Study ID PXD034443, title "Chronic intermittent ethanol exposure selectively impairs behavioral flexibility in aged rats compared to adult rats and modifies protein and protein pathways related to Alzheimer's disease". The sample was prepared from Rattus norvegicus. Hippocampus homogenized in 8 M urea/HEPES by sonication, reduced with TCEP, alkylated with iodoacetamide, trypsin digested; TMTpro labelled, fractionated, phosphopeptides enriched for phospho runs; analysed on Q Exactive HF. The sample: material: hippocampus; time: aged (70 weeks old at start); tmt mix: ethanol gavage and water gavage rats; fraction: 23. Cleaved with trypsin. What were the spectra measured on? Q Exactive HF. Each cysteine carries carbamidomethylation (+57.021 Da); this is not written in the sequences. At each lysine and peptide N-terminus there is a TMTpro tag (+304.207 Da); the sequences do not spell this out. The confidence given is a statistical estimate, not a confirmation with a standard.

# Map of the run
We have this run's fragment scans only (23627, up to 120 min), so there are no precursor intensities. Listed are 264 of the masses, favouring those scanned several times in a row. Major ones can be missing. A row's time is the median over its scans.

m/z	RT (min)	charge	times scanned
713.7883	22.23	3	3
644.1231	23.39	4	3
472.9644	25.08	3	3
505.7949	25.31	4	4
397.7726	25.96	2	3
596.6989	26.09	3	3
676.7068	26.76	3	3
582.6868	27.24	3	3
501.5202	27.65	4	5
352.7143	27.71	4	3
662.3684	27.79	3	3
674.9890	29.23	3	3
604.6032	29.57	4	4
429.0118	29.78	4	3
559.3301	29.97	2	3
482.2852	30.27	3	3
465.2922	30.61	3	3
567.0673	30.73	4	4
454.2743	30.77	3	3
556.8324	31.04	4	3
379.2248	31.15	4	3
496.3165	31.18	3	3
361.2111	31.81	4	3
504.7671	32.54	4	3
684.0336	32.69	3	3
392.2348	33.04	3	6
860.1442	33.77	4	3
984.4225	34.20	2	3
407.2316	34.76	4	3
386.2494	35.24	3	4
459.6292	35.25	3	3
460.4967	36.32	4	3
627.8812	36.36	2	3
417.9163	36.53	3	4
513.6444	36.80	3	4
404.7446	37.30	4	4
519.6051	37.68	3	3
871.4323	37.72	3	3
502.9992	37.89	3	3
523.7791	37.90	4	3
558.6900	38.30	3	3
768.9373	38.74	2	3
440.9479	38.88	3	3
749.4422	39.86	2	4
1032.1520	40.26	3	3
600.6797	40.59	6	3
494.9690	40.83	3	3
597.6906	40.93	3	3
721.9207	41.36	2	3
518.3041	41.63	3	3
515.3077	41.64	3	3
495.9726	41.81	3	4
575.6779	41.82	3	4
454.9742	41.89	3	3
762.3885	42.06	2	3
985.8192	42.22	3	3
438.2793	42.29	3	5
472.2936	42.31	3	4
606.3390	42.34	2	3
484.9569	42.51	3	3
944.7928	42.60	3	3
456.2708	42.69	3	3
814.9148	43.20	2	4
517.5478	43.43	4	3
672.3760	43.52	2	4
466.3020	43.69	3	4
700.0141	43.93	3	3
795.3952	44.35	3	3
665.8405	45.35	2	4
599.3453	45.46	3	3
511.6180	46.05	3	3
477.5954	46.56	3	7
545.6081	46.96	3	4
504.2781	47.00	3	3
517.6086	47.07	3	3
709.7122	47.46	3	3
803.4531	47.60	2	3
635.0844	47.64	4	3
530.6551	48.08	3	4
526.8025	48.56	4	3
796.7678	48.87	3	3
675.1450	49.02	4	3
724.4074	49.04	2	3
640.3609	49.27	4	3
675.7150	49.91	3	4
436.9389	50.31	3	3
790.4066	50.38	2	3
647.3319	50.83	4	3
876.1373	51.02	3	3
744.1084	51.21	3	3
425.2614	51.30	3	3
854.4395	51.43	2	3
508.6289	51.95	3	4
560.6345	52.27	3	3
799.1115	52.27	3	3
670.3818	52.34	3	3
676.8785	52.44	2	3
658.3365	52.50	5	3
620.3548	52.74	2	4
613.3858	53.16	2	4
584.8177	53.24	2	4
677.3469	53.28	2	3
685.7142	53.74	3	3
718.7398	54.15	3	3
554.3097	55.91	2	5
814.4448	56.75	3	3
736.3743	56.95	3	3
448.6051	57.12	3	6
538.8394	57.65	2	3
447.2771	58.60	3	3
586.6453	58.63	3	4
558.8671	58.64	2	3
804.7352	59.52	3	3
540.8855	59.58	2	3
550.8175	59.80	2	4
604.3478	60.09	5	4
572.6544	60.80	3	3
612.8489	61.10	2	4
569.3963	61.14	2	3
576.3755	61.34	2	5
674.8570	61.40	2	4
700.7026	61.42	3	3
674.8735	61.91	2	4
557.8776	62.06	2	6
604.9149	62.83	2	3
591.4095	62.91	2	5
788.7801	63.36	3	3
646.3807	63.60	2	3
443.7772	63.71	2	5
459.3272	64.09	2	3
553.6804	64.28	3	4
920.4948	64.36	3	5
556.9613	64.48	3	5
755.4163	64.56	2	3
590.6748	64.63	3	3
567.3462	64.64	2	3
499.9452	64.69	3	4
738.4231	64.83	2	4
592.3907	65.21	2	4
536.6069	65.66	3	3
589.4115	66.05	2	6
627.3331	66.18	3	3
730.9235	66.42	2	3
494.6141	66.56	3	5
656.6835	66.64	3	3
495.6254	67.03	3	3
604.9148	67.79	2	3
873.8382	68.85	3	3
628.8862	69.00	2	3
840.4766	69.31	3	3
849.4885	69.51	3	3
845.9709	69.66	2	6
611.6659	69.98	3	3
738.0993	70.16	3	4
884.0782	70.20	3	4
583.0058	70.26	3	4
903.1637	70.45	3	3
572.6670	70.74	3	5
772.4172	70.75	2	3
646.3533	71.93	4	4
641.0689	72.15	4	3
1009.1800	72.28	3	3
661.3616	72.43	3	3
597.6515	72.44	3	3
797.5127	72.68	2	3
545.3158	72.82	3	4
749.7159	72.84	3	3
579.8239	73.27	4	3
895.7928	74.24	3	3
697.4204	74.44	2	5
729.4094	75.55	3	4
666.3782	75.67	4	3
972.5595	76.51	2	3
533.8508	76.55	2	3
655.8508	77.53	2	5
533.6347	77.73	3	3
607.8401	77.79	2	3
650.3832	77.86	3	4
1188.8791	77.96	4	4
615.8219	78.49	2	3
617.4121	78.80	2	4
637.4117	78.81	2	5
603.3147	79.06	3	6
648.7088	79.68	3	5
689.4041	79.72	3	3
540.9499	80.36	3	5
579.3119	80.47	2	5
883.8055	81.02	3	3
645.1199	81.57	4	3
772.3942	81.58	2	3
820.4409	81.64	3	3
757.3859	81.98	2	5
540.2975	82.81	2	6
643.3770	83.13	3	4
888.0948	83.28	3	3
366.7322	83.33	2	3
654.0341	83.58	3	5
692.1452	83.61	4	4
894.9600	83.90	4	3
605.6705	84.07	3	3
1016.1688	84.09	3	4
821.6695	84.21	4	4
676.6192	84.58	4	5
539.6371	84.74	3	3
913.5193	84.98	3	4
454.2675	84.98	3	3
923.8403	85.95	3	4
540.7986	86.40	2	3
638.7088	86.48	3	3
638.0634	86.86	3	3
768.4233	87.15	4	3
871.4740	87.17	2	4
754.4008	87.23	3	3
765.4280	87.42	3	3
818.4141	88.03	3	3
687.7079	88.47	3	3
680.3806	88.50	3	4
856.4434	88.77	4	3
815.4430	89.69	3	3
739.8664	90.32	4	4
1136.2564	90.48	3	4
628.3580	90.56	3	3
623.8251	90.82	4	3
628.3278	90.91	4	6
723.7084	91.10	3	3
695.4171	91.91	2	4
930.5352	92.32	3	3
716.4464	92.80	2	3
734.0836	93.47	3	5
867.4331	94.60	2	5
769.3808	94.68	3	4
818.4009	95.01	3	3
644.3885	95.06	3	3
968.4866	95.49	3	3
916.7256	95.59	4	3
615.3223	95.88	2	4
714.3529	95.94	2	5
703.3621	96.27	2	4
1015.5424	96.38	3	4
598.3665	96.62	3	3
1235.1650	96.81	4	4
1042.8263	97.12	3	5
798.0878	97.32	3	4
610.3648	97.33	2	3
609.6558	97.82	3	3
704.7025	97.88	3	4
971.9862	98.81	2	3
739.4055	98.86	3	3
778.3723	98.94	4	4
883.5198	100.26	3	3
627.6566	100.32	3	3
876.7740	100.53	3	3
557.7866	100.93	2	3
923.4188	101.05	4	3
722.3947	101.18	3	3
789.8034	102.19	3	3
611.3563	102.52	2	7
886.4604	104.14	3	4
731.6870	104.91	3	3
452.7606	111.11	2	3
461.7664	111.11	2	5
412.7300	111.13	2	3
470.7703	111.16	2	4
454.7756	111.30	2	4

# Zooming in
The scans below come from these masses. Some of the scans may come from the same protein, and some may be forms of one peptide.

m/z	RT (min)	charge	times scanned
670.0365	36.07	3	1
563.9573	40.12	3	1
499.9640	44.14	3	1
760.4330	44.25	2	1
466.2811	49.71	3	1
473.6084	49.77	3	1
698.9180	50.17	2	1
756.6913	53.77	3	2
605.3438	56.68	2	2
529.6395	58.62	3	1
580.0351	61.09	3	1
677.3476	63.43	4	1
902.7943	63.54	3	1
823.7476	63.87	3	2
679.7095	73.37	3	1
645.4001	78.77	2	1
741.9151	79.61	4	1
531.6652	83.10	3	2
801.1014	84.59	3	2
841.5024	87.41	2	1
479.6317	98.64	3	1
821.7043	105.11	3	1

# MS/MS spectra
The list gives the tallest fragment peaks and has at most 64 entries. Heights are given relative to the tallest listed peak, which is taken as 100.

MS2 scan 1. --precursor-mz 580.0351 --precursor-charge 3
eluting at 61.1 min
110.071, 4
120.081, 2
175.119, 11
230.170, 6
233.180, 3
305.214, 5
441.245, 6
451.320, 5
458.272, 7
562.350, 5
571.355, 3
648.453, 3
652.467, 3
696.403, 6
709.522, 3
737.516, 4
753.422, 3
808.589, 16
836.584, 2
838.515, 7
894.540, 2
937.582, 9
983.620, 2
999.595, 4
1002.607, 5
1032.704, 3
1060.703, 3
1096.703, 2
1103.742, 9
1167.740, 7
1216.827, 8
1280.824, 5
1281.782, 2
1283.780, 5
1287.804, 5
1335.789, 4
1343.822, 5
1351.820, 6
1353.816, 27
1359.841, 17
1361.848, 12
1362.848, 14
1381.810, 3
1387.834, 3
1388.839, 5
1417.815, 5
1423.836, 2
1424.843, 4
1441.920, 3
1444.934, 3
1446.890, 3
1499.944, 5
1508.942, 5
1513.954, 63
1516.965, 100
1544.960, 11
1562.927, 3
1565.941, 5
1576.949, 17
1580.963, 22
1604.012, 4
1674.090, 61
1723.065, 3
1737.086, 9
Likeliest peptide: KVM(ox)LALPSVR (90%)
Assigned peaks: 175.119 (y1), 305.214 (intact tag), 441.245 (y4-NH3), 458.272 (y4), 571.355 (y5), 709.522 (a1), 737.516 (b1), 808.589 (a2), 836.584 (b2), 838.515 (y8-CH4SO), 937.582 (y9-CH4SO), 983.620 (b3), 1032.704 (b4-CH4SO), 1096.703 (b4), 1103.742 (b5-CH4SO), 1167.740 (b5), 1216.827 (b6-CH4SO), 1280.824 (b6), 1446.890 (b8-H2O)

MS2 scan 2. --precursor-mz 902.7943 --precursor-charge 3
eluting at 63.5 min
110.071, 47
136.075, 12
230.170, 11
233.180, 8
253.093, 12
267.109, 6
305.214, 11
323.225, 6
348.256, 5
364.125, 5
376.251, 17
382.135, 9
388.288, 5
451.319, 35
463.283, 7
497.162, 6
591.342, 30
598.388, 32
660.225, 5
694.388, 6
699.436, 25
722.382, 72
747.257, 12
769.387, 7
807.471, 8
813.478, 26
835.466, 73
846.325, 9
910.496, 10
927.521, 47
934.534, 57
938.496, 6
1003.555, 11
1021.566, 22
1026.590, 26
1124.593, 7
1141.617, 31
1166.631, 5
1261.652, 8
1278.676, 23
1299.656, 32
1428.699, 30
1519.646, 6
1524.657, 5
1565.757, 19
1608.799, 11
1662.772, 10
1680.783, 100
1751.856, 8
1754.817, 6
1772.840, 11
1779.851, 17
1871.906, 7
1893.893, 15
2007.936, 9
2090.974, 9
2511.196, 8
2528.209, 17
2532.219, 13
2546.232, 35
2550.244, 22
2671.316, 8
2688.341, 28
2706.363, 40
Likeliest peptide: ASQMIVSYDEHDVNNTFK (99%)
Assigned peaks: 110.071 (immonium H), 136.075 (immonium Y), 253.093 (internal HD), 267.109 (internal EH), 305.214 (intact tag), 348.256 (a1), 364.125 (internal DEH-H2O), 376.251 (b1), 382.135 (internal DEH), 451.319 (y1), 463.283 (b2), 497.162 (internal DEHD), 591.342 (b3), 598.388 (y2), 694.388 (a4), 699.436 (y3), 722.382 (b4), 807.471 (a5), 813.478 (y4), 835.466 (b5), 910.496 (y5-NH3), 927.521 (y5), 934.534 (b6), 1003.555 (b7-H2O), 1021.566 (b7), 1026.590 (y6), 1124.593 (y7-NH3), 1141.617 (y7), 1261.652 (y8-NH3), 1278.676 (y8), 1299.656 (b9), 1428.699 (b10), 1565.757 (b11), 1662.772 (b12-H2O), 1680.783 (b12), 1751.856 (a13), 1754.817 (y12-H2O), 1772.840 (y12), 1779.851 (b13), 1871.906 (y13), 1893.893 (b14), 2007.936 (b15), 2090.974 (b16-H2O), 2706.363 (p)

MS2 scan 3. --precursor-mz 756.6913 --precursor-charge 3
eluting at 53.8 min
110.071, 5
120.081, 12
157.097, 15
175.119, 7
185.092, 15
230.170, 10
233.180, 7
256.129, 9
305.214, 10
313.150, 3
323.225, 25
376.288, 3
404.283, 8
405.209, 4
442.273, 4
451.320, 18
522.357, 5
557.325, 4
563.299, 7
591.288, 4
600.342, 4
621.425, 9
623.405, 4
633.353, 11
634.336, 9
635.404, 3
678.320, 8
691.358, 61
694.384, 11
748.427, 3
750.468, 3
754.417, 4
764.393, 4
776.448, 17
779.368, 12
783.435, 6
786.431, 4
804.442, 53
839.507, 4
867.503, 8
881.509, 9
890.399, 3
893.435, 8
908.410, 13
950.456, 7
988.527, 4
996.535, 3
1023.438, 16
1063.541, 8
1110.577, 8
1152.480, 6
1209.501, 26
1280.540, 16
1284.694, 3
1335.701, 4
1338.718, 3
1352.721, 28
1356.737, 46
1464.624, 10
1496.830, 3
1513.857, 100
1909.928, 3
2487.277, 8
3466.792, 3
Likeliest peptide: EEAGLP(ox)AAGEDETSWTER (75%)
Assigned peaks: 175.119 (y1), 256.129 (internal P(ox)AA), 305.214 (intact tag), 313.150 (internal P(ox)AAG), 405.209 (y3), 563.299 (b2), 591.288 (y4), 634.336 (b3), 678.320 (y5), 691.358 (b4), 776.448 (a5), 779.368 (y6), 786.431 (b5-H2O), 804.442 (b5), 890.399 (y7-H2O), 908.410 (y7), 988.527 (b7), 1023.438 (y8), 1152.480 (y9), 1209.501 (y10), 1280.540 (y11), 1464.624 (y13)

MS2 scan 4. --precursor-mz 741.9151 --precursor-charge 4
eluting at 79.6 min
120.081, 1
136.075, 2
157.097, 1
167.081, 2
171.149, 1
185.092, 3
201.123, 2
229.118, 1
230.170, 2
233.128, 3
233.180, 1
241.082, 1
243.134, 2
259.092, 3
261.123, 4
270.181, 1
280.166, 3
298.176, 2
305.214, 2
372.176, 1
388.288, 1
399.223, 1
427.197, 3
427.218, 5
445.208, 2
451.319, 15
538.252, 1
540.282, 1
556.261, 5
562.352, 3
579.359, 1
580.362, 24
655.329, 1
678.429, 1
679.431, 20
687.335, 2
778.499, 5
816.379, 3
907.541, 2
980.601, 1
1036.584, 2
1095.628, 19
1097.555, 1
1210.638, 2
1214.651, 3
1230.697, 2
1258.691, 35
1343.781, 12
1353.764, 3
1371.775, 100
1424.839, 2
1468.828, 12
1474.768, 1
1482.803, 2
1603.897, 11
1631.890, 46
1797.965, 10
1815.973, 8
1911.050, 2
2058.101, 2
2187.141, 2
Likeliest peptide: NKEDYIPYPSIEEVVEK (99%)
Assigned peaks: 136.075 (immonium Y), 157.097 (internal PS-CO), 167.081 (internal PS-H2O), 185.092 (internal PS), 201.123 (internal SI), 229.118 (internal EV), 233.128 (internal PY-CO), 241.082 (internal EE-H2O), 243.134 (internal IE), 259.092 (internal EE), 261.123 (internal PY), 280.166 (internal PSI-H2O), 298.176 (internal PSI), 305.214 (intact tag), 372.176 (internal IEE), 427.218 (internal PSIE), 445.208 (internal PYPS), 451.319 (y1), 556.261 (internal PSIEE), 562.352 (y2-H2O), 580.362 (y2), 655.329 (internal PSIEEV), 679.431 (y3), 687.335 (internal PYPSIE), 778.499 (y4), 907.541 (y5), 980.601 (b3), 1036.584 (y6), 1095.628 (b4), 1230.697 (a5), 1258.691 (b5), 1343.781 (a6), 1353.764 (b6-H2O), 1371.775 (b6), 1468.828 (b7), 1603.897 (a8), 1631.890 (b8), 1797.965 (b10-H2O), 1815.973 (b10), 1911.050 (b11-H2O), 2058.101 (b12), 2187.141 (b13)

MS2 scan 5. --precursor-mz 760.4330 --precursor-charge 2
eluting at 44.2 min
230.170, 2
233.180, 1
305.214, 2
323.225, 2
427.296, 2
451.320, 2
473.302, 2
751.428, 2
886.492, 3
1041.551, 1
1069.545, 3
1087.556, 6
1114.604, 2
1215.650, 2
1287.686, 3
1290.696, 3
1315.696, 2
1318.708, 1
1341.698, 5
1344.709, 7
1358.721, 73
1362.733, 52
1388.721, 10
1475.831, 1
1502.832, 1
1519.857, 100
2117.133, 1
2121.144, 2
Likeliest peptide: TVEINGEK + a sodium ion in place of a proton (+21.982 Da) (site open) (40%)
Assigned peaks: 305.214 (intact tag), 451.320 (y1), 751.428 (y4), 1041.551 (a7), 1069.545 (b7), 1114.604 (y7), 1519.857 (p)

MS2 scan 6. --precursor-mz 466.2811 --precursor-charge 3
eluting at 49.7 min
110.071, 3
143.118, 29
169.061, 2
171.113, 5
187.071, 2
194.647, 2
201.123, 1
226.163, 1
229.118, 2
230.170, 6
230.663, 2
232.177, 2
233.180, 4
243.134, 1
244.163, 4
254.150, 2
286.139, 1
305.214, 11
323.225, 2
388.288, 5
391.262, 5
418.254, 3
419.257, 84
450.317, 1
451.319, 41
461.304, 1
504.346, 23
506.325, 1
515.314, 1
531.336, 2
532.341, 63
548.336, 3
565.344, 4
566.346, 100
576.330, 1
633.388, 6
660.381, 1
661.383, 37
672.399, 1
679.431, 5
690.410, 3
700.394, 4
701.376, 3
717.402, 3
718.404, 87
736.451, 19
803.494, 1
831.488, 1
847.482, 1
Likeliest peptide: NIEGIDK (99%)
Assigned peaks: 143.118 (internal GI-CO), 169.061 (internal EG-H2O), 171.113 (internal GI), 187.071 (internal EG), 201.123 (internal ID-CO), 226.163 (y1^2), 229.118 (internal ID), 243.134 (internal IE), 286.139 (internal GID), 305.214 (intact tag), 391.262 (a1), 419.257 (b1), 451.319 (y1), 504.346 (a2), 515.314 (b2-NH3), 532.341 (b2), 548.336 (y2-H2O), 566.346 (y2), 633.388 (a3), 661.383 (b3), 679.431 (y3), 690.410 (a4), 700.394 (b4-H2O), 701.376 (b4-NH3), 718.404 (b4), 736.451 (y4), 803.494 (a5), 831.488 (b5), 847.482 (y5-H2O)

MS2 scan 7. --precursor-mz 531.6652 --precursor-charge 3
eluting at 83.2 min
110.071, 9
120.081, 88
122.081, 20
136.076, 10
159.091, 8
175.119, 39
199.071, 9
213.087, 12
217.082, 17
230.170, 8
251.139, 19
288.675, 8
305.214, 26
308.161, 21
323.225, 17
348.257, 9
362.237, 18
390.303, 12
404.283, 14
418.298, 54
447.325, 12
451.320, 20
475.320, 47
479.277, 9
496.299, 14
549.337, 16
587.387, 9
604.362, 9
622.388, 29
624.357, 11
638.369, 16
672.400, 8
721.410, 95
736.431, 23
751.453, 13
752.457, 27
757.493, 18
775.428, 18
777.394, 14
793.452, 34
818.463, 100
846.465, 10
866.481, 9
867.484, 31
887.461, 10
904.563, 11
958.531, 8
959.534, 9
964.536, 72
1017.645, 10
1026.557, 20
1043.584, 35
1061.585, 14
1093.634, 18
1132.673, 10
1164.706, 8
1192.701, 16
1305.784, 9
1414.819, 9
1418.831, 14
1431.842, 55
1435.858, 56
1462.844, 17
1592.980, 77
Likeliest peptide: RDLFGLSVLIR (99%)
Assigned peaks: 120.081 (immonium F), 175.119 (y1), 288.675 (b2^2), 305.214 (intact tag), 587.387 (y5), 672.400 (b3-NH3), 757.493 (y7), 904.563 (y8), 1017.645 (y9), 1093.634 (b7), 1132.673 (y10), 1164.706 (a8), 1192.701 (b8), 1305.784 (b9), 1592.980 (p)

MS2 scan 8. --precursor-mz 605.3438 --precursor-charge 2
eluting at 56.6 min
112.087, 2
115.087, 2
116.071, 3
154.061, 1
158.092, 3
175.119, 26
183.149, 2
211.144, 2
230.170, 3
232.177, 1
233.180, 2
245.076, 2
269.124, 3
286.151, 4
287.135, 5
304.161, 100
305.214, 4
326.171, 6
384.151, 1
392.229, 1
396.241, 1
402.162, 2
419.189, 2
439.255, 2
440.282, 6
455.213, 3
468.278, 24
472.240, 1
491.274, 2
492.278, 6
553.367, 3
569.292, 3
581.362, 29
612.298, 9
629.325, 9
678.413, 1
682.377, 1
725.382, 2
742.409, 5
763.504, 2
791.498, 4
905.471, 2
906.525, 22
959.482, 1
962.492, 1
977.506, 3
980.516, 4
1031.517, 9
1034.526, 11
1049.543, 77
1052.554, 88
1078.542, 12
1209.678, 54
Likeliest peptide: YLPLDER (99%)
Assigned peaks: 112.087 (immonium R-NH3), 158.092 (y1-NH3), 175.119 (y1), 183.149 (internal LP-CO), 211.144 (internal LP), 245.076 (internal DE), 286.151 (y2-H2O), 287.135 (y2-NH3), 304.161 (y2), 305.214 (intact tag), 326.171 (internal PLD), 402.162 (y3-NH3), 419.189 (y3), 439.255 (internal LPLD), 440.282 (a1), 455.213 (internal PLDE), 468.278 (b1), 553.367 (a2), 581.362 (b2), 612.298 (y5-NH3), 629.325 (y5), 678.413 (b3), 725.382 (y6-NH3), 742.409 (y6), 763.504 (a4), 791.498 (b4), 906.525 (b5), 1209.678 (p)

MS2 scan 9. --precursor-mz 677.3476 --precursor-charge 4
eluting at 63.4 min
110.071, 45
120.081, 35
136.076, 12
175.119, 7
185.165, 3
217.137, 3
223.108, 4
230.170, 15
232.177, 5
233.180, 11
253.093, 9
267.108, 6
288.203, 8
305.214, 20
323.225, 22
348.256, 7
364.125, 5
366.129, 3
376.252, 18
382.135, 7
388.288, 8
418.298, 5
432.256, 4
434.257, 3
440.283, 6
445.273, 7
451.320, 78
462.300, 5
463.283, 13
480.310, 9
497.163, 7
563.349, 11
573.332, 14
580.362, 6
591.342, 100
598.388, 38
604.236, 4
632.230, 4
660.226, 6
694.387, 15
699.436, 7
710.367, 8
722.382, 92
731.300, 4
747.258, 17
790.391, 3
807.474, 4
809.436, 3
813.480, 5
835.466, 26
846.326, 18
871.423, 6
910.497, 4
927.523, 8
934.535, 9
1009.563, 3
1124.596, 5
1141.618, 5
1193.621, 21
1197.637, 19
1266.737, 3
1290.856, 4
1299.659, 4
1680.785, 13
The same neutral mass as scan 2, at another charge and at about the same time. Shared peaks include scan 2's b9, b12, y1, y2, y3, y4, y5 and y7.
Likeliest peptide: ASQMIVSYDEHDVNNTFK (99%)
Assigned peaks: 110.071 (immonium H), 120.081 (immonium F), 136.076 (immonium Y), 253.093 (internal HD), 267.108 (internal EH), 305.214 (intact tag), 348.256 (a1), 364.125 (internal DEH-H2O), 366.129 (internal SYD), 376.252 (b1), 382.135 (internal DEH), 445.273 (b2-H2O), 451.320 (y1), 463.283 (b2), 497.163 (internal DEHD), 563.349 (a3), 573.332 (b3-H2O), 591.342 (b3), 598.388 (y2), 694.387 (a4), 699.436 (y3), 722.382 (b4), 807.474 (a5), 813.480 (y4), 835.466 (b5), 910.497 (y5-NH3), 927.523 (y5), 934.535 (b6), 1009.563 (y6-NH3), 1124.596 (y7-NH3), 1141.618 (y7), 1299.659 (b9), 1680.785 (b12)

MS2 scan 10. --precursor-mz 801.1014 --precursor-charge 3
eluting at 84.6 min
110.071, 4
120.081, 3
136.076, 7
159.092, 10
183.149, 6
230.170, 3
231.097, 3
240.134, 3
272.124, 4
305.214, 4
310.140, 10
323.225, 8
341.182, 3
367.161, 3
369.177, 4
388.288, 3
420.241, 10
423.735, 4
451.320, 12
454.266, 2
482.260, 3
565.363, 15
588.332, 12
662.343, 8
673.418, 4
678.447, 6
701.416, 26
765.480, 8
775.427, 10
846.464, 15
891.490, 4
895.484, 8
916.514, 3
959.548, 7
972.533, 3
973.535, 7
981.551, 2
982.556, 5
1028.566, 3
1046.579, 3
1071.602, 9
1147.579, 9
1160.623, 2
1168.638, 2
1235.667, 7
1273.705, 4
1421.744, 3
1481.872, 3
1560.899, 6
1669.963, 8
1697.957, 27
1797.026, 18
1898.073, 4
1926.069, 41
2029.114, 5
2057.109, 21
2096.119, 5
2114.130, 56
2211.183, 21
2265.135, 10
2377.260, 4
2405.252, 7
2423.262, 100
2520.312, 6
Likeliest peptide: DPAIVN(deam)GVYWSESLNK (95%)
Assigned peaks: 136.076 (immonium Y), 159.092 (immonium W), 305.214 (intact tag), 420.241 (b1), 451.320 (y1), 565.363 (y2), 588.332 (b3), 673.418 (a4), 678.447 (y3), 701.416 (b4), 765.480 (y4), 972.533 (b7), 981.551 (y6), 1071.602 (b8)

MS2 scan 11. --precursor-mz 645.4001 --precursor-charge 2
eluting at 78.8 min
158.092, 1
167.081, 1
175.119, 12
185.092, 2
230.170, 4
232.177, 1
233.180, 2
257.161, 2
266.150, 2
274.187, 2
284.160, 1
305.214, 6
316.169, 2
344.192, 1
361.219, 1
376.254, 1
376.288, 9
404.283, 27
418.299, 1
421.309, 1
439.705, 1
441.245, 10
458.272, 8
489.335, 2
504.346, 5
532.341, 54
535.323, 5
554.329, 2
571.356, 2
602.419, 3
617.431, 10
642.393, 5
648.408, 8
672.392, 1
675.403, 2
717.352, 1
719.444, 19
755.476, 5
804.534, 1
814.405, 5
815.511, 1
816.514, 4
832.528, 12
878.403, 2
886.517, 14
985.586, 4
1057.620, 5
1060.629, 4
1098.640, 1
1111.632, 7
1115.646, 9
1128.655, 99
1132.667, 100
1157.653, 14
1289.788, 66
Against scan 1, this peptide measures about 448.30 Da lighter. Recurring here: scan 1's y1, y4 and y5. Shifted by that mass: scan 1's b3 to 535.323 (b2 here), b4 to 648.408 (b3 here), b5 to 719.444 (b4 here), b6 to 832.528 (b5 here).
Likeliest peptide: VMLALPSVR (99%)
Assigned peaks: 158.092 (y1-NH3), 175.119 (y1), 257.161 (y2-NH3), 266.150 (internal PSV-H2O), 274.187 (y2), 284.160 (internal PSV), 305.214 (intact tag), 316.169 (internal MLA), 344.192 (y3-NH3), 361.219 (y3), 376.288 (a1), 404.283 (b1), 441.245 (y4-NH3), 458.272 (y4), 535.323 (b2), 554.329 (y5-NH3), 571.356 (y5), 642.393 (y6), 648.408 (b3), 719.444 (b4), 755.476 (y7), 804.534 (a5), 832.528 (b5), 886.517 (y8), 1289.788 (p)

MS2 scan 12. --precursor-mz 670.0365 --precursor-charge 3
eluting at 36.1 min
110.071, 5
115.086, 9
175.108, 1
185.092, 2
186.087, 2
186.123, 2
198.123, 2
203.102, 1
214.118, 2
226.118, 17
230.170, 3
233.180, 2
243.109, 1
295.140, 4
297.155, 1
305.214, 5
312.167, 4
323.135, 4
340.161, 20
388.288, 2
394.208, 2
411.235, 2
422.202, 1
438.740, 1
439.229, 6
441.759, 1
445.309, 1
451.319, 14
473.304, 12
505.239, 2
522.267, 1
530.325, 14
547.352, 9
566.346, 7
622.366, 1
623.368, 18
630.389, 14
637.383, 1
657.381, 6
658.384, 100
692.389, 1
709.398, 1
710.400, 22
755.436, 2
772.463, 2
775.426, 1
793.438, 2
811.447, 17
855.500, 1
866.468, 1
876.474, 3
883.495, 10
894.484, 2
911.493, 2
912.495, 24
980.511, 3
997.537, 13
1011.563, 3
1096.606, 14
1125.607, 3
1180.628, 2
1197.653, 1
Likeliest peptide: PAGQPQNVTTSGDK (99%)
Assigned peaks: 175.108 (internal TT-CO), 185.092 (internal TT-H2O), 186.087 (internal GQ), 186.123 (internal NV-CO), 198.123 (internal QP-CO), 203.102 (internal TT), 214.118 (internal NV), 226.118 (internal QP), 243.109 (internal QN), 305.214 (intact tag), 340.161 (internal PQN), 439.229 (internal PQNV), 445.309 (a2), 451.319 (y1), 473.304 (b2), 530.325 (b3), 566.346 (y2), 623.368 (y3), 630.389 (a4), 658.384 (b4), 692.389 (y4-H2O), 710.400 (y4), 755.436 (b5), 793.438 (y5-H2O), 811.447 (y5), 855.500 (a6), 866.468 (b6-NH3), 883.495 (b6), 894.484 (y6-H2O), 912.495 (y6), 980.511 (b7-NH3), 997.537 (b7), 1011.563 (y7), 1096.606 (b8), 1125.607 (y8), 1180.628 (b9-NH3), 1197.653 (b9)

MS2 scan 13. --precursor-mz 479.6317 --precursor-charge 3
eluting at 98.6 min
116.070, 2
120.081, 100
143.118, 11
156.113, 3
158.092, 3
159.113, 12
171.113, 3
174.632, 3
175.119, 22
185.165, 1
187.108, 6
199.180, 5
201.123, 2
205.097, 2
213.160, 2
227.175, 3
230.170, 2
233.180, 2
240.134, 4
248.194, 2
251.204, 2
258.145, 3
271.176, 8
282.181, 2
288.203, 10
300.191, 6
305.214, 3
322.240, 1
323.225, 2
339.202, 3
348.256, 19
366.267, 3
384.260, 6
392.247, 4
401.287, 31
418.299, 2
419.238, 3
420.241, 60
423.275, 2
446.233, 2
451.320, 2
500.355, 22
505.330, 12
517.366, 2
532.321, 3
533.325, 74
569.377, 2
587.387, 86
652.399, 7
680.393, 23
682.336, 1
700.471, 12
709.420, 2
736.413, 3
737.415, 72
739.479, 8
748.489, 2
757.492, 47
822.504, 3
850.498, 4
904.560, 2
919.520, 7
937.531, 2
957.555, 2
Relative to scan 7, the neutral mass is about 156.10 Da lighter. Shared peaks include that scan's y1, y5, y7 and y8. Moved by the same mass: scan 7's b7 to 937.531 (b6 here).
Likeliest peptide: DLFGLSVLIR (99%)
Assigned peaks: 120.081 (immonium F), 143.118 (internal GL-CO), 158.092 (y1-NH3), 159.113 (internal SV-CO), 171.113 (internal GL), 175.119 (y1), 185.165 (internal VL-CO), 187.108 (internal SV), 199.180 (internal LI-CO), 201.123 (internal LS), 205.097 (internal FG), 213.160 (internal VL), 227.175 (internal LI), 240.134 (internal GLS-H2O), 258.145 (internal GLS), 271.176 (y2-NH3), 282.181 (internal LSV-H2O), 288.203 (y2), 300.191 (internal LSV), 305.214 (intact tag), 384.260 (y3-NH3), 392.247 (a1), 401.287 (y3), 420.241 (b1), 500.355 (y4), 505.330 (a2), 533.325 (b2), 569.377 (y5-H2O), 587.387 (y5), 652.399 (a3), 680.393 (b3), 700.471 (y6), 709.420 (a4), 737.415 (b4), 739.479 (y7-H2O), 757.492 (y7), 822.504 (a5), 850.498 (b5), 904.560 (y8), 919.520 (b6-H2O), 937.531 (b6)

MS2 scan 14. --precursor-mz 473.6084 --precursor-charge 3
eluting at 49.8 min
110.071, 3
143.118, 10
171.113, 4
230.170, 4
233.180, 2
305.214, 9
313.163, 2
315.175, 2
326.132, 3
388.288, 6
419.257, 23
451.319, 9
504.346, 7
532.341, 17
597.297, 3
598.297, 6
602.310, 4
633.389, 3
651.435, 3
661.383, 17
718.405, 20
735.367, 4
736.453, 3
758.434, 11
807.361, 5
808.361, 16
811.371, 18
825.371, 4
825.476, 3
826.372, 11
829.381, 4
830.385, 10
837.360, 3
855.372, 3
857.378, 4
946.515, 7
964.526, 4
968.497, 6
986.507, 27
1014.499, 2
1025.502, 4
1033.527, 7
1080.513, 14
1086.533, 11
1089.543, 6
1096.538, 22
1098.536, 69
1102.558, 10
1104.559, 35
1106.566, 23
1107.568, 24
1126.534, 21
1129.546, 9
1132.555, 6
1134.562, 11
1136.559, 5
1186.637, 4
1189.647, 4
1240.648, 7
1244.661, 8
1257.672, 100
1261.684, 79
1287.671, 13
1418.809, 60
Likeliest peptide: NIEGIDK and a sodium ion in place of a proton (+21.982 Da), position not fixed by the fragments (40%)
Assigned peaks: 305.214 (intact tag), 419.257 (b1), 451.319 (y1), 504.346 (a2), 532.341 (b2), 633.389 (a3), 661.383 (b3), 718.405 (b4), 758.434 (y4), 968.497 (b6), 1418.809 (p)

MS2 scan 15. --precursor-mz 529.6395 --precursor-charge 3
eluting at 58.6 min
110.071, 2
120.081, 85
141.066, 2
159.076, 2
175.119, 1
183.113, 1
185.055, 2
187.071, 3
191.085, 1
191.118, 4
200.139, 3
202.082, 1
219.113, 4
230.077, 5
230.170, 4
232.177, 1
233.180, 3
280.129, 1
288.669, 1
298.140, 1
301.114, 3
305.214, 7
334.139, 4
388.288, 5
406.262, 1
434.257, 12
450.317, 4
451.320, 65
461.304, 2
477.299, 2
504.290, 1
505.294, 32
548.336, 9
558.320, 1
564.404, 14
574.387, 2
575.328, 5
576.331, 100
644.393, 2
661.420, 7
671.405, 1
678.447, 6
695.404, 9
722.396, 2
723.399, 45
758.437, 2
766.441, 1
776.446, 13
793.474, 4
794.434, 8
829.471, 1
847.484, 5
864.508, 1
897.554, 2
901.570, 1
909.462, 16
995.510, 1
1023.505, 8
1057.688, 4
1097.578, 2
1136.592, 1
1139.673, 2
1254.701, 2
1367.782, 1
Likeliest peptide: EAAFADNLK (99%)
Assigned peaks: 120.081 (immonium F), 159.076 (internal AD-CO), 187.071 (internal AD), 191.118 (internal AF-CO), 202.082 (internal DN-CO), 219.113 (internal AF), 230.077 (internal DN), 301.114 (internal ADN), 305.214 (intact tag), 334.139 (internal FAD), 406.262 (a1), 434.257 (b1), 451.320 (y1), 477.299 (a2), 505.294 (b2), 548.336 (a3), 558.320 (b3-H2O), 564.404 (y2), 576.331 (b3), 661.420 (y3-NH3), 678.447 (y3), 695.404 (a4), 723.399 (b4), 766.441 (a5), 776.446 (y4-NH3), 793.474 (y4), 794.434 (b5), 847.484 (y5-NH3), 864.508 (y5), 909.462 (b6), 995.510 (a7), 1023.505 (b7), 1136.592 (b8)

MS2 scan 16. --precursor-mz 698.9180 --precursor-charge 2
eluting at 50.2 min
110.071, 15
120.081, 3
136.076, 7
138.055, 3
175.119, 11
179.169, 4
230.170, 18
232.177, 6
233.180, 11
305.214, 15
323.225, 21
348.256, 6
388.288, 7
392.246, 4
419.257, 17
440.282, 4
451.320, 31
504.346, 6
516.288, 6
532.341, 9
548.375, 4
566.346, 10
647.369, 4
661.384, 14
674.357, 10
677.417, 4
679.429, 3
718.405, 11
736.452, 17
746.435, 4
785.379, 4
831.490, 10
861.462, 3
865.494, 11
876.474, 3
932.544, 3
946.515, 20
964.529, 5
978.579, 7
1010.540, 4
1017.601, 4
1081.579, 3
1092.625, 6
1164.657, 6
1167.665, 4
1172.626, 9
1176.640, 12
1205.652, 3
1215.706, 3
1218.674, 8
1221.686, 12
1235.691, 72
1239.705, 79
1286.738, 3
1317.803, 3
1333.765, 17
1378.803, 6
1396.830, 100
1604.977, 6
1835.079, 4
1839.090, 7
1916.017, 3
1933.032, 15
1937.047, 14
Same neutral mass as scan 6, in a different charge state and at about the same time. Recurring here: scan 6's b2, b3, b4, b5, y1, y2, y3 and y4.
Likeliest peptide: NIEGIDK (99%)
Assigned peaks: 305.214 (intact tag), 419.257 (b1), 451.320 (y1), 504.346 (a2), 532.341 (b2), 566.346 (y2), 661.384 (b3), 679.429 (y3), 718.405 (b4), 736.452 (y4), 831.490 (b5), 865.494 (y5), 946.515 (b6), 978.579 (y6), 1396.830 (p)

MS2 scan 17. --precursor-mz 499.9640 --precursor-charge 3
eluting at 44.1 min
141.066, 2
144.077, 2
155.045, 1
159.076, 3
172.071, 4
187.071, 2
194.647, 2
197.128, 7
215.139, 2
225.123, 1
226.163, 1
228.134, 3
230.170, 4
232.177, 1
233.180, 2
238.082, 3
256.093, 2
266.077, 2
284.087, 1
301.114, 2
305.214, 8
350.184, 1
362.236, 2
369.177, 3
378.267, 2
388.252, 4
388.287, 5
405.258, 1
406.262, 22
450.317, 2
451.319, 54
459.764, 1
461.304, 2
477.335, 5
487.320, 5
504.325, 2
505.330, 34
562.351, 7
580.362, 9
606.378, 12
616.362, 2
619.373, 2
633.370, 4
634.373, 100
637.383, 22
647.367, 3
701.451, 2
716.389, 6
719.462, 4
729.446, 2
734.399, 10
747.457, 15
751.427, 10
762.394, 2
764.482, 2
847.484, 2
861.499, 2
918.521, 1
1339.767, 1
Likeliest peptide: TVEINGEK (99%)
Assigned peaks: 144.077 (internal NG-CO), 159.076 (internal GE-CO), 172.071 (internal NG), 187.071 (internal GE), 226.163 (y1^2), 228.134 (internal IN), 301.114 (internal NGE), 305.214 (intact tag), 378.267 (a1), 406.262 (b1), 451.319 (y1), 477.335 (a2), 487.320 (b2-H2O), 505.330 (b2), 562.351 (y2-H2O), 580.362 (y2), 606.378 (a3), 616.362 (b3-H2O), 619.373 (y3-H2O), 634.373 (b3), 637.383 (y3), 719.462 (a4), 729.446 (b4-H2O), 734.399 (y4-NH3), 747.457 (b4), 751.427 (y4), 847.484 (y5-NH3), 861.499 (b5), 918.521 (b6)

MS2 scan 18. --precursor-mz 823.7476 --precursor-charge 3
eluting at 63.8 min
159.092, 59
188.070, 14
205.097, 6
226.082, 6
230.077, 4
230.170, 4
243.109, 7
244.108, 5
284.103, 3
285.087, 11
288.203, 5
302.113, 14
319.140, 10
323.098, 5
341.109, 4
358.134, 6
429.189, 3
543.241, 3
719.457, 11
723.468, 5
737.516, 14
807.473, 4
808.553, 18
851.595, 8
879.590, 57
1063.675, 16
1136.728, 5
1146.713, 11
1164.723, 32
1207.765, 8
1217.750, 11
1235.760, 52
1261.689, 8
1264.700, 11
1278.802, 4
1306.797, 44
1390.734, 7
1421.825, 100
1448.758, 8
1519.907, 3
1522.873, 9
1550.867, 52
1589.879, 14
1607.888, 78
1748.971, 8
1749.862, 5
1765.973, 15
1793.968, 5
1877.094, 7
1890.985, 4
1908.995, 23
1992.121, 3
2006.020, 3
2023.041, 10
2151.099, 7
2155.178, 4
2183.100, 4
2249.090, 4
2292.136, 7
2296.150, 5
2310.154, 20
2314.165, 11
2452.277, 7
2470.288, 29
Likeliest peptide: KAAPSTAADEGWDNQNW (99%)
Assigned peaks: 159.092 (immonium W), 205.097 (y1), 230.077 (internal DN), 243.109 (internal NQ), 244.108 (internal GW), 302.113 (y2-NH3), 319.140 (y2), 358.134 (internal DNQ), 429.189 (y3-H2O), 543.241 (internal PSTAAD), 737.516 (b1), 808.553 (b2), 851.595 (a3), 879.590 (b3), 1063.675 (b5), 1136.728 (a6), 1146.713 (b6-H2O), 1164.723 (b6), 1207.765 (a7), 1217.750 (b7-H2O), 1235.760 (b7), 1278.802 (a8), 1306.797 (b8), 1421.825 (b9), 1522.873 (a10), 1550.867 (b10), 1589.879 (b11-H2O), 1607.888 (b11), 1765.973 (a12), 1793.968 (b12), 1890.985 (b13-H2O), 1908.995 (b13), 2006.020 (b14-NH3), 2023.041 (b14), 2151.099 (b15)

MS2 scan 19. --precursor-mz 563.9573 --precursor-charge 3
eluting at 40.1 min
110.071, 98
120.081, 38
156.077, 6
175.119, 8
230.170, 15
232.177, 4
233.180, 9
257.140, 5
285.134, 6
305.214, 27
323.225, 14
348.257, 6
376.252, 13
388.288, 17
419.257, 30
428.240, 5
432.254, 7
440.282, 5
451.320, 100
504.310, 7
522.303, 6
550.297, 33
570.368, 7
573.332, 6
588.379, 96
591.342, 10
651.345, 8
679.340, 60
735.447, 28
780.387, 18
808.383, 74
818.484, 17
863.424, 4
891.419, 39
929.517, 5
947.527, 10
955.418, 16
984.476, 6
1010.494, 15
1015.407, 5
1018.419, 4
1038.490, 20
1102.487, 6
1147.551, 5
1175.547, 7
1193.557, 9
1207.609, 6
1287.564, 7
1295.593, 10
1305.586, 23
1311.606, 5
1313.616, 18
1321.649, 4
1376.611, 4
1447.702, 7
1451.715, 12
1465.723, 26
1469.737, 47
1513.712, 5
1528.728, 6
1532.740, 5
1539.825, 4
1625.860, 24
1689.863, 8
Likeliest peptide: NMEEM(ox)FHK (99%)
Assigned peaks: 110.071 (immonium H), 120.081 (immonium F), 257.140 (internal FH-CO), 285.134 (internal FH), 305.214 (intact tag), 419.257 (b1), 451.320 (y1), 522.303 (a2), 550.297 (b2), 570.368 (y2-H2O), 588.379 (y2), 651.345 (a3), 679.340 (b3), 735.447 (y3), 780.387 (a4), 808.383 (b4), 818.484 (y4-CH4SO), 891.419 (b5-CH4SO), 947.527 (y5-CH4SO), 955.418 (b5), 1038.490 (b6-CH4SO), 1102.487 (b6), 1175.547 (b7-CH4SO), 1207.609 (y7-CH4SO), 1689.863 (p)

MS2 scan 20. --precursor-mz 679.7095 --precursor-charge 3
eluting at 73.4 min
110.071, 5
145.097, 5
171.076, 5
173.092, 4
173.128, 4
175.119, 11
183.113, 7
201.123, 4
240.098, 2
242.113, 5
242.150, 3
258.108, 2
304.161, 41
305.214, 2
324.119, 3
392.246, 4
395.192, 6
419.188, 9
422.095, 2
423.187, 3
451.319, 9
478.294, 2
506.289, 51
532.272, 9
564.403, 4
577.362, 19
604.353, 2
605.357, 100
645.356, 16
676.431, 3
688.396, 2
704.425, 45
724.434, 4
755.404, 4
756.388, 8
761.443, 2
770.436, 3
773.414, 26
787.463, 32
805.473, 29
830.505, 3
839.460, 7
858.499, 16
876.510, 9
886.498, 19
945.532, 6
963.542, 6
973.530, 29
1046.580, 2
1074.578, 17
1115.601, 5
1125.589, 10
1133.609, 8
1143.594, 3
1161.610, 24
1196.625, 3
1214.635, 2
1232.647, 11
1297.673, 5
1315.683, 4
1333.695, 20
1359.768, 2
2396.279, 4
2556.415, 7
Likeliest peptide: SNVVTASTSIQLLDER (99%)
Assigned peaks: 145.097 (internal TA-CO), 173.092 (internal TA), 173.128 (internal VT-CO), 175.119 (y1), 183.113 (internal VT-H2O), 201.123 (internal VT), 242.150 (internal IQ), 304.161 (y2), 305.214 (intact tag), 392.246 (b1), 419.188 (y3), 478.294 (a2), 506.289 (b2), 532.272 (y4), 577.362 (a3), 605.357 (b3), 645.356 (y5), 676.431 (a4), 704.425 (b4), 755.404 (y6-H2O), 756.388 (y6-NH3), 773.414 (y6), 787.463 (b5-H2O), 805.473 (b5), 858.499 (b6-H2O), 876.510 (b6), 886.498 (y7), 945.532 (b7-H2O), 963.542 (b7), 973.530 (y8), 1046.580 (b8-H2O), 1074.578 (y9), 1133.609 (b9-H2O), 1143.594 (y10-H2O), 1161.610 (y10), 1214.635 (y11-H2O), 1232.647 (y11), 1315.683 (y12-H2O), 1333.695 (y12)

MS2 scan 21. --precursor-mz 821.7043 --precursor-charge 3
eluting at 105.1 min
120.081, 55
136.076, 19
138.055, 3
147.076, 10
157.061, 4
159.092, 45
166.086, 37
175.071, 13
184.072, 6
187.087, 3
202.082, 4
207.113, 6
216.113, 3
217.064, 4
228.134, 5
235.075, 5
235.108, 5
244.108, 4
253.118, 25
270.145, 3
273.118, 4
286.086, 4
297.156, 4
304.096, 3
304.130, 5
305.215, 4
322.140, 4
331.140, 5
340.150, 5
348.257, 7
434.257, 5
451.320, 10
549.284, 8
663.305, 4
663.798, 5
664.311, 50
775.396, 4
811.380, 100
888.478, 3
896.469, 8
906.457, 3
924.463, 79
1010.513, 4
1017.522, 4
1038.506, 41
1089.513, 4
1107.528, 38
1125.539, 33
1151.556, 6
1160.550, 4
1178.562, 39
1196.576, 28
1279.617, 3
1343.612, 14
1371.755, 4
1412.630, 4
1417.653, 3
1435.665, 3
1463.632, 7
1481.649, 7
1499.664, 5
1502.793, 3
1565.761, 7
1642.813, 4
Likeliest peptide: EDDFLNSAM(ox)SSLYSGWSSF (99%)
Assigned peaks: 120.081 (immonium F), 136.076 (immonium Y), 147.076 (internal SS-CO), 157.061 (internal SS-H2O), 159.092 (immonium W), 166.086 (y1), 175.071 (internal SS), 184.072 (internal NS-H2O), 202.082 (internal NS), 216.113 (internal GW-CO), 217.064 (internal M(ox)S-H2O), 228.134 (internal LN), 235.075 (internal M(ox)S), 235.108 (y2-H2O), 244.108 (internal GW), 253.118 (y2), 273.118 (internal NSA), 305.215 (intact tag), 322.140 (y3-H2O), 331.140 (internal SGW), 340.150 (y3), 434.257 (b1), 549.284 (b2), 664.311 (b3), 811.380 (b4), 896.469 (a5), 906.457 (b5-H2O), 924.463 (b5), 1010.513 (a6), 1038.506 (b6), 1107.528 (b7-H2O), 1125.539 (b7), 1178.562 (b8-H2O), 1196.576 (b8), 1279.617 (b9-CH4SO), 1343.612 (b9), 1412.630 (b10-H2O), 1499.664 (b11-H2O)

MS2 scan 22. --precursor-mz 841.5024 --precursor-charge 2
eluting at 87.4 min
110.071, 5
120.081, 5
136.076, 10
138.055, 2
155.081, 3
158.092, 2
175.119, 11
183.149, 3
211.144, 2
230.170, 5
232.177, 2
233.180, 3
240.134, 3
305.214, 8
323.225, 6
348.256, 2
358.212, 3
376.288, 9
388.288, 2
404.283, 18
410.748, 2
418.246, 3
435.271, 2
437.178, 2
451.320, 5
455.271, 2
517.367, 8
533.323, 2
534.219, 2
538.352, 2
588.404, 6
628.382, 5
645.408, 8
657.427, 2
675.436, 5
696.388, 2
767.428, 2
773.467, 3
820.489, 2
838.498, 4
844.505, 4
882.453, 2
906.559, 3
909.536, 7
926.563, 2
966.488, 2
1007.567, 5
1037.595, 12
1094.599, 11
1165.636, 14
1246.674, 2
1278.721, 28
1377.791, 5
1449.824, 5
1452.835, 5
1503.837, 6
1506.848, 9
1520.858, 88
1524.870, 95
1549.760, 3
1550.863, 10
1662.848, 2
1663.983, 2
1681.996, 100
Likeliest peptide: VLASYAQPIFLR (99%)
Assigned peaks: 120.081 (immonium F), 136.076 (immonium Y), 158.092 (y1-NH3), 175.119 (y1), 305.214 (intact tag), 358.212 (internal PIF), 376.288 (a1), 404.283 (b1), 418.246 (y3-NH3), 435.271 (y3), 517.367 (b2), 588.404 (b3), 628.382 (y5-NH3), 645.408 (y5), 657.427 (b4-H2O), 675.436 (b4), 773.467 (y6), 820.489 (b5-H2O), 838.498 (b5), 844.505 (y7), 909.536 (b6), 1007.567 (y8), 1037.595 (b7), 1094.599 (y9), 1165.636 (y10), 1278.721 (y11), 1681.996 (p)

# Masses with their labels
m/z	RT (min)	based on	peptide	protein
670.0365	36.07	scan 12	PAGQPQNVTTSGDK	Arfgap1
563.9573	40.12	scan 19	NMEEM(ox)FHK	Cacna2d3
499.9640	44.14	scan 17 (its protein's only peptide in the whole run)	TVEINGEK	Rab35 (rests on one peptide)
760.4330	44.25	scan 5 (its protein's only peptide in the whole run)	TVEINGEK with a sodium ion in place of a proton (+21.982 Da); the site is not settled (only a guess)	Rab35, if the peptide is right (rests on one peptide)
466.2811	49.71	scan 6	NIEGIDK	Ppp1r7
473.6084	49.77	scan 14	NIEGIDK + a sodium ion in place of a proton (+21.982 Da) (site open) (only a guess)	Ppp1r7, if the peptide is right
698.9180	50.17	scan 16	NIEGIDK	Ppp1r7
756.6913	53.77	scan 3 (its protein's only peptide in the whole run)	EEAGLP(ox)AAGEDETSWTER (uncertain)	Cspg5, if the peptide is right (rests on one peptide)
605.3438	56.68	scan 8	YLPLDER	Slc27a1
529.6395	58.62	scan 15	EAAFADNLK	Cacna2d3
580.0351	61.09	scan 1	KVM(ox)LALPSVR	Ppp1r7
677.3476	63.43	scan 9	ASQMIVSYDEHDVNNTFK	Rap1gap2
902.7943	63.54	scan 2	ASQMIVSYDEHDVNNTFK	Rap1gap2
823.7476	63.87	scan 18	KAAPSTAADEGWDNQNW	Arfgap1
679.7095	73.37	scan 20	SNVVTASTSIQLLDER	Cacna2d3
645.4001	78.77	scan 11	VMLALPSVR	Ppp1r7
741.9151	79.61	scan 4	NKEDYIPYPSIEEVVEK	Rap1gap2
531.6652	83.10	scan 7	RDLFGLSVLIR	Slc27a1
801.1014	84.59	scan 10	DPAIVN(deam)GVYWSESLNK	Cacna2d3
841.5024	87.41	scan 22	VLASYAQPIFLR	Slc27a1
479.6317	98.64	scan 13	DLFGLSVLIR	Slc27a1
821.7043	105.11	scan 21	EDDFLNSAM(ox)SSLYSGWSSF	Arfgap1

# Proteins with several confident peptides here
- Scans 1, 6, 11 and 16: 3 peptides of Protein phosphatase 1 regulatory subunit 7 (Ppp1r7, Q5HZV9). These scans cover residues 156-162 and 342-351 of its 360 residues. Scan 14 may belong here too.
- Scans 2, 4 and 9: 2 peptides of RAP1 GTPase activating protein 2 (Rap1gap2, A0A8I6AMZ1). These scans cover residues 158-174 and 321-338 of its 808 residues.
- Scans 7, 8, 13 and 22: 4 peptides of Long-chain fatty acid transport protein 1 (Slc27a1, P97849). These scans cover residues 53-63, 575-586 and 628-634 of its 646 residues.
- Scans 10, 15, 19 and 20: 4 peptides of Voltage-dependent calcium channel subunit alpha-2/delta-3 (Cacna2d3, Q8CFG5). These scans cover residues 94-101, 182-197, 400-408 and 789-804 of its 1085 residues.
- Scans 12, 18 and 21: 3 peptides of ADP-ribosylation factor GTPase-activating protein 1 (Arfgap1, Q62848). These scans cover residues 149-162, 196-214 and 399-415 of its 415 residues.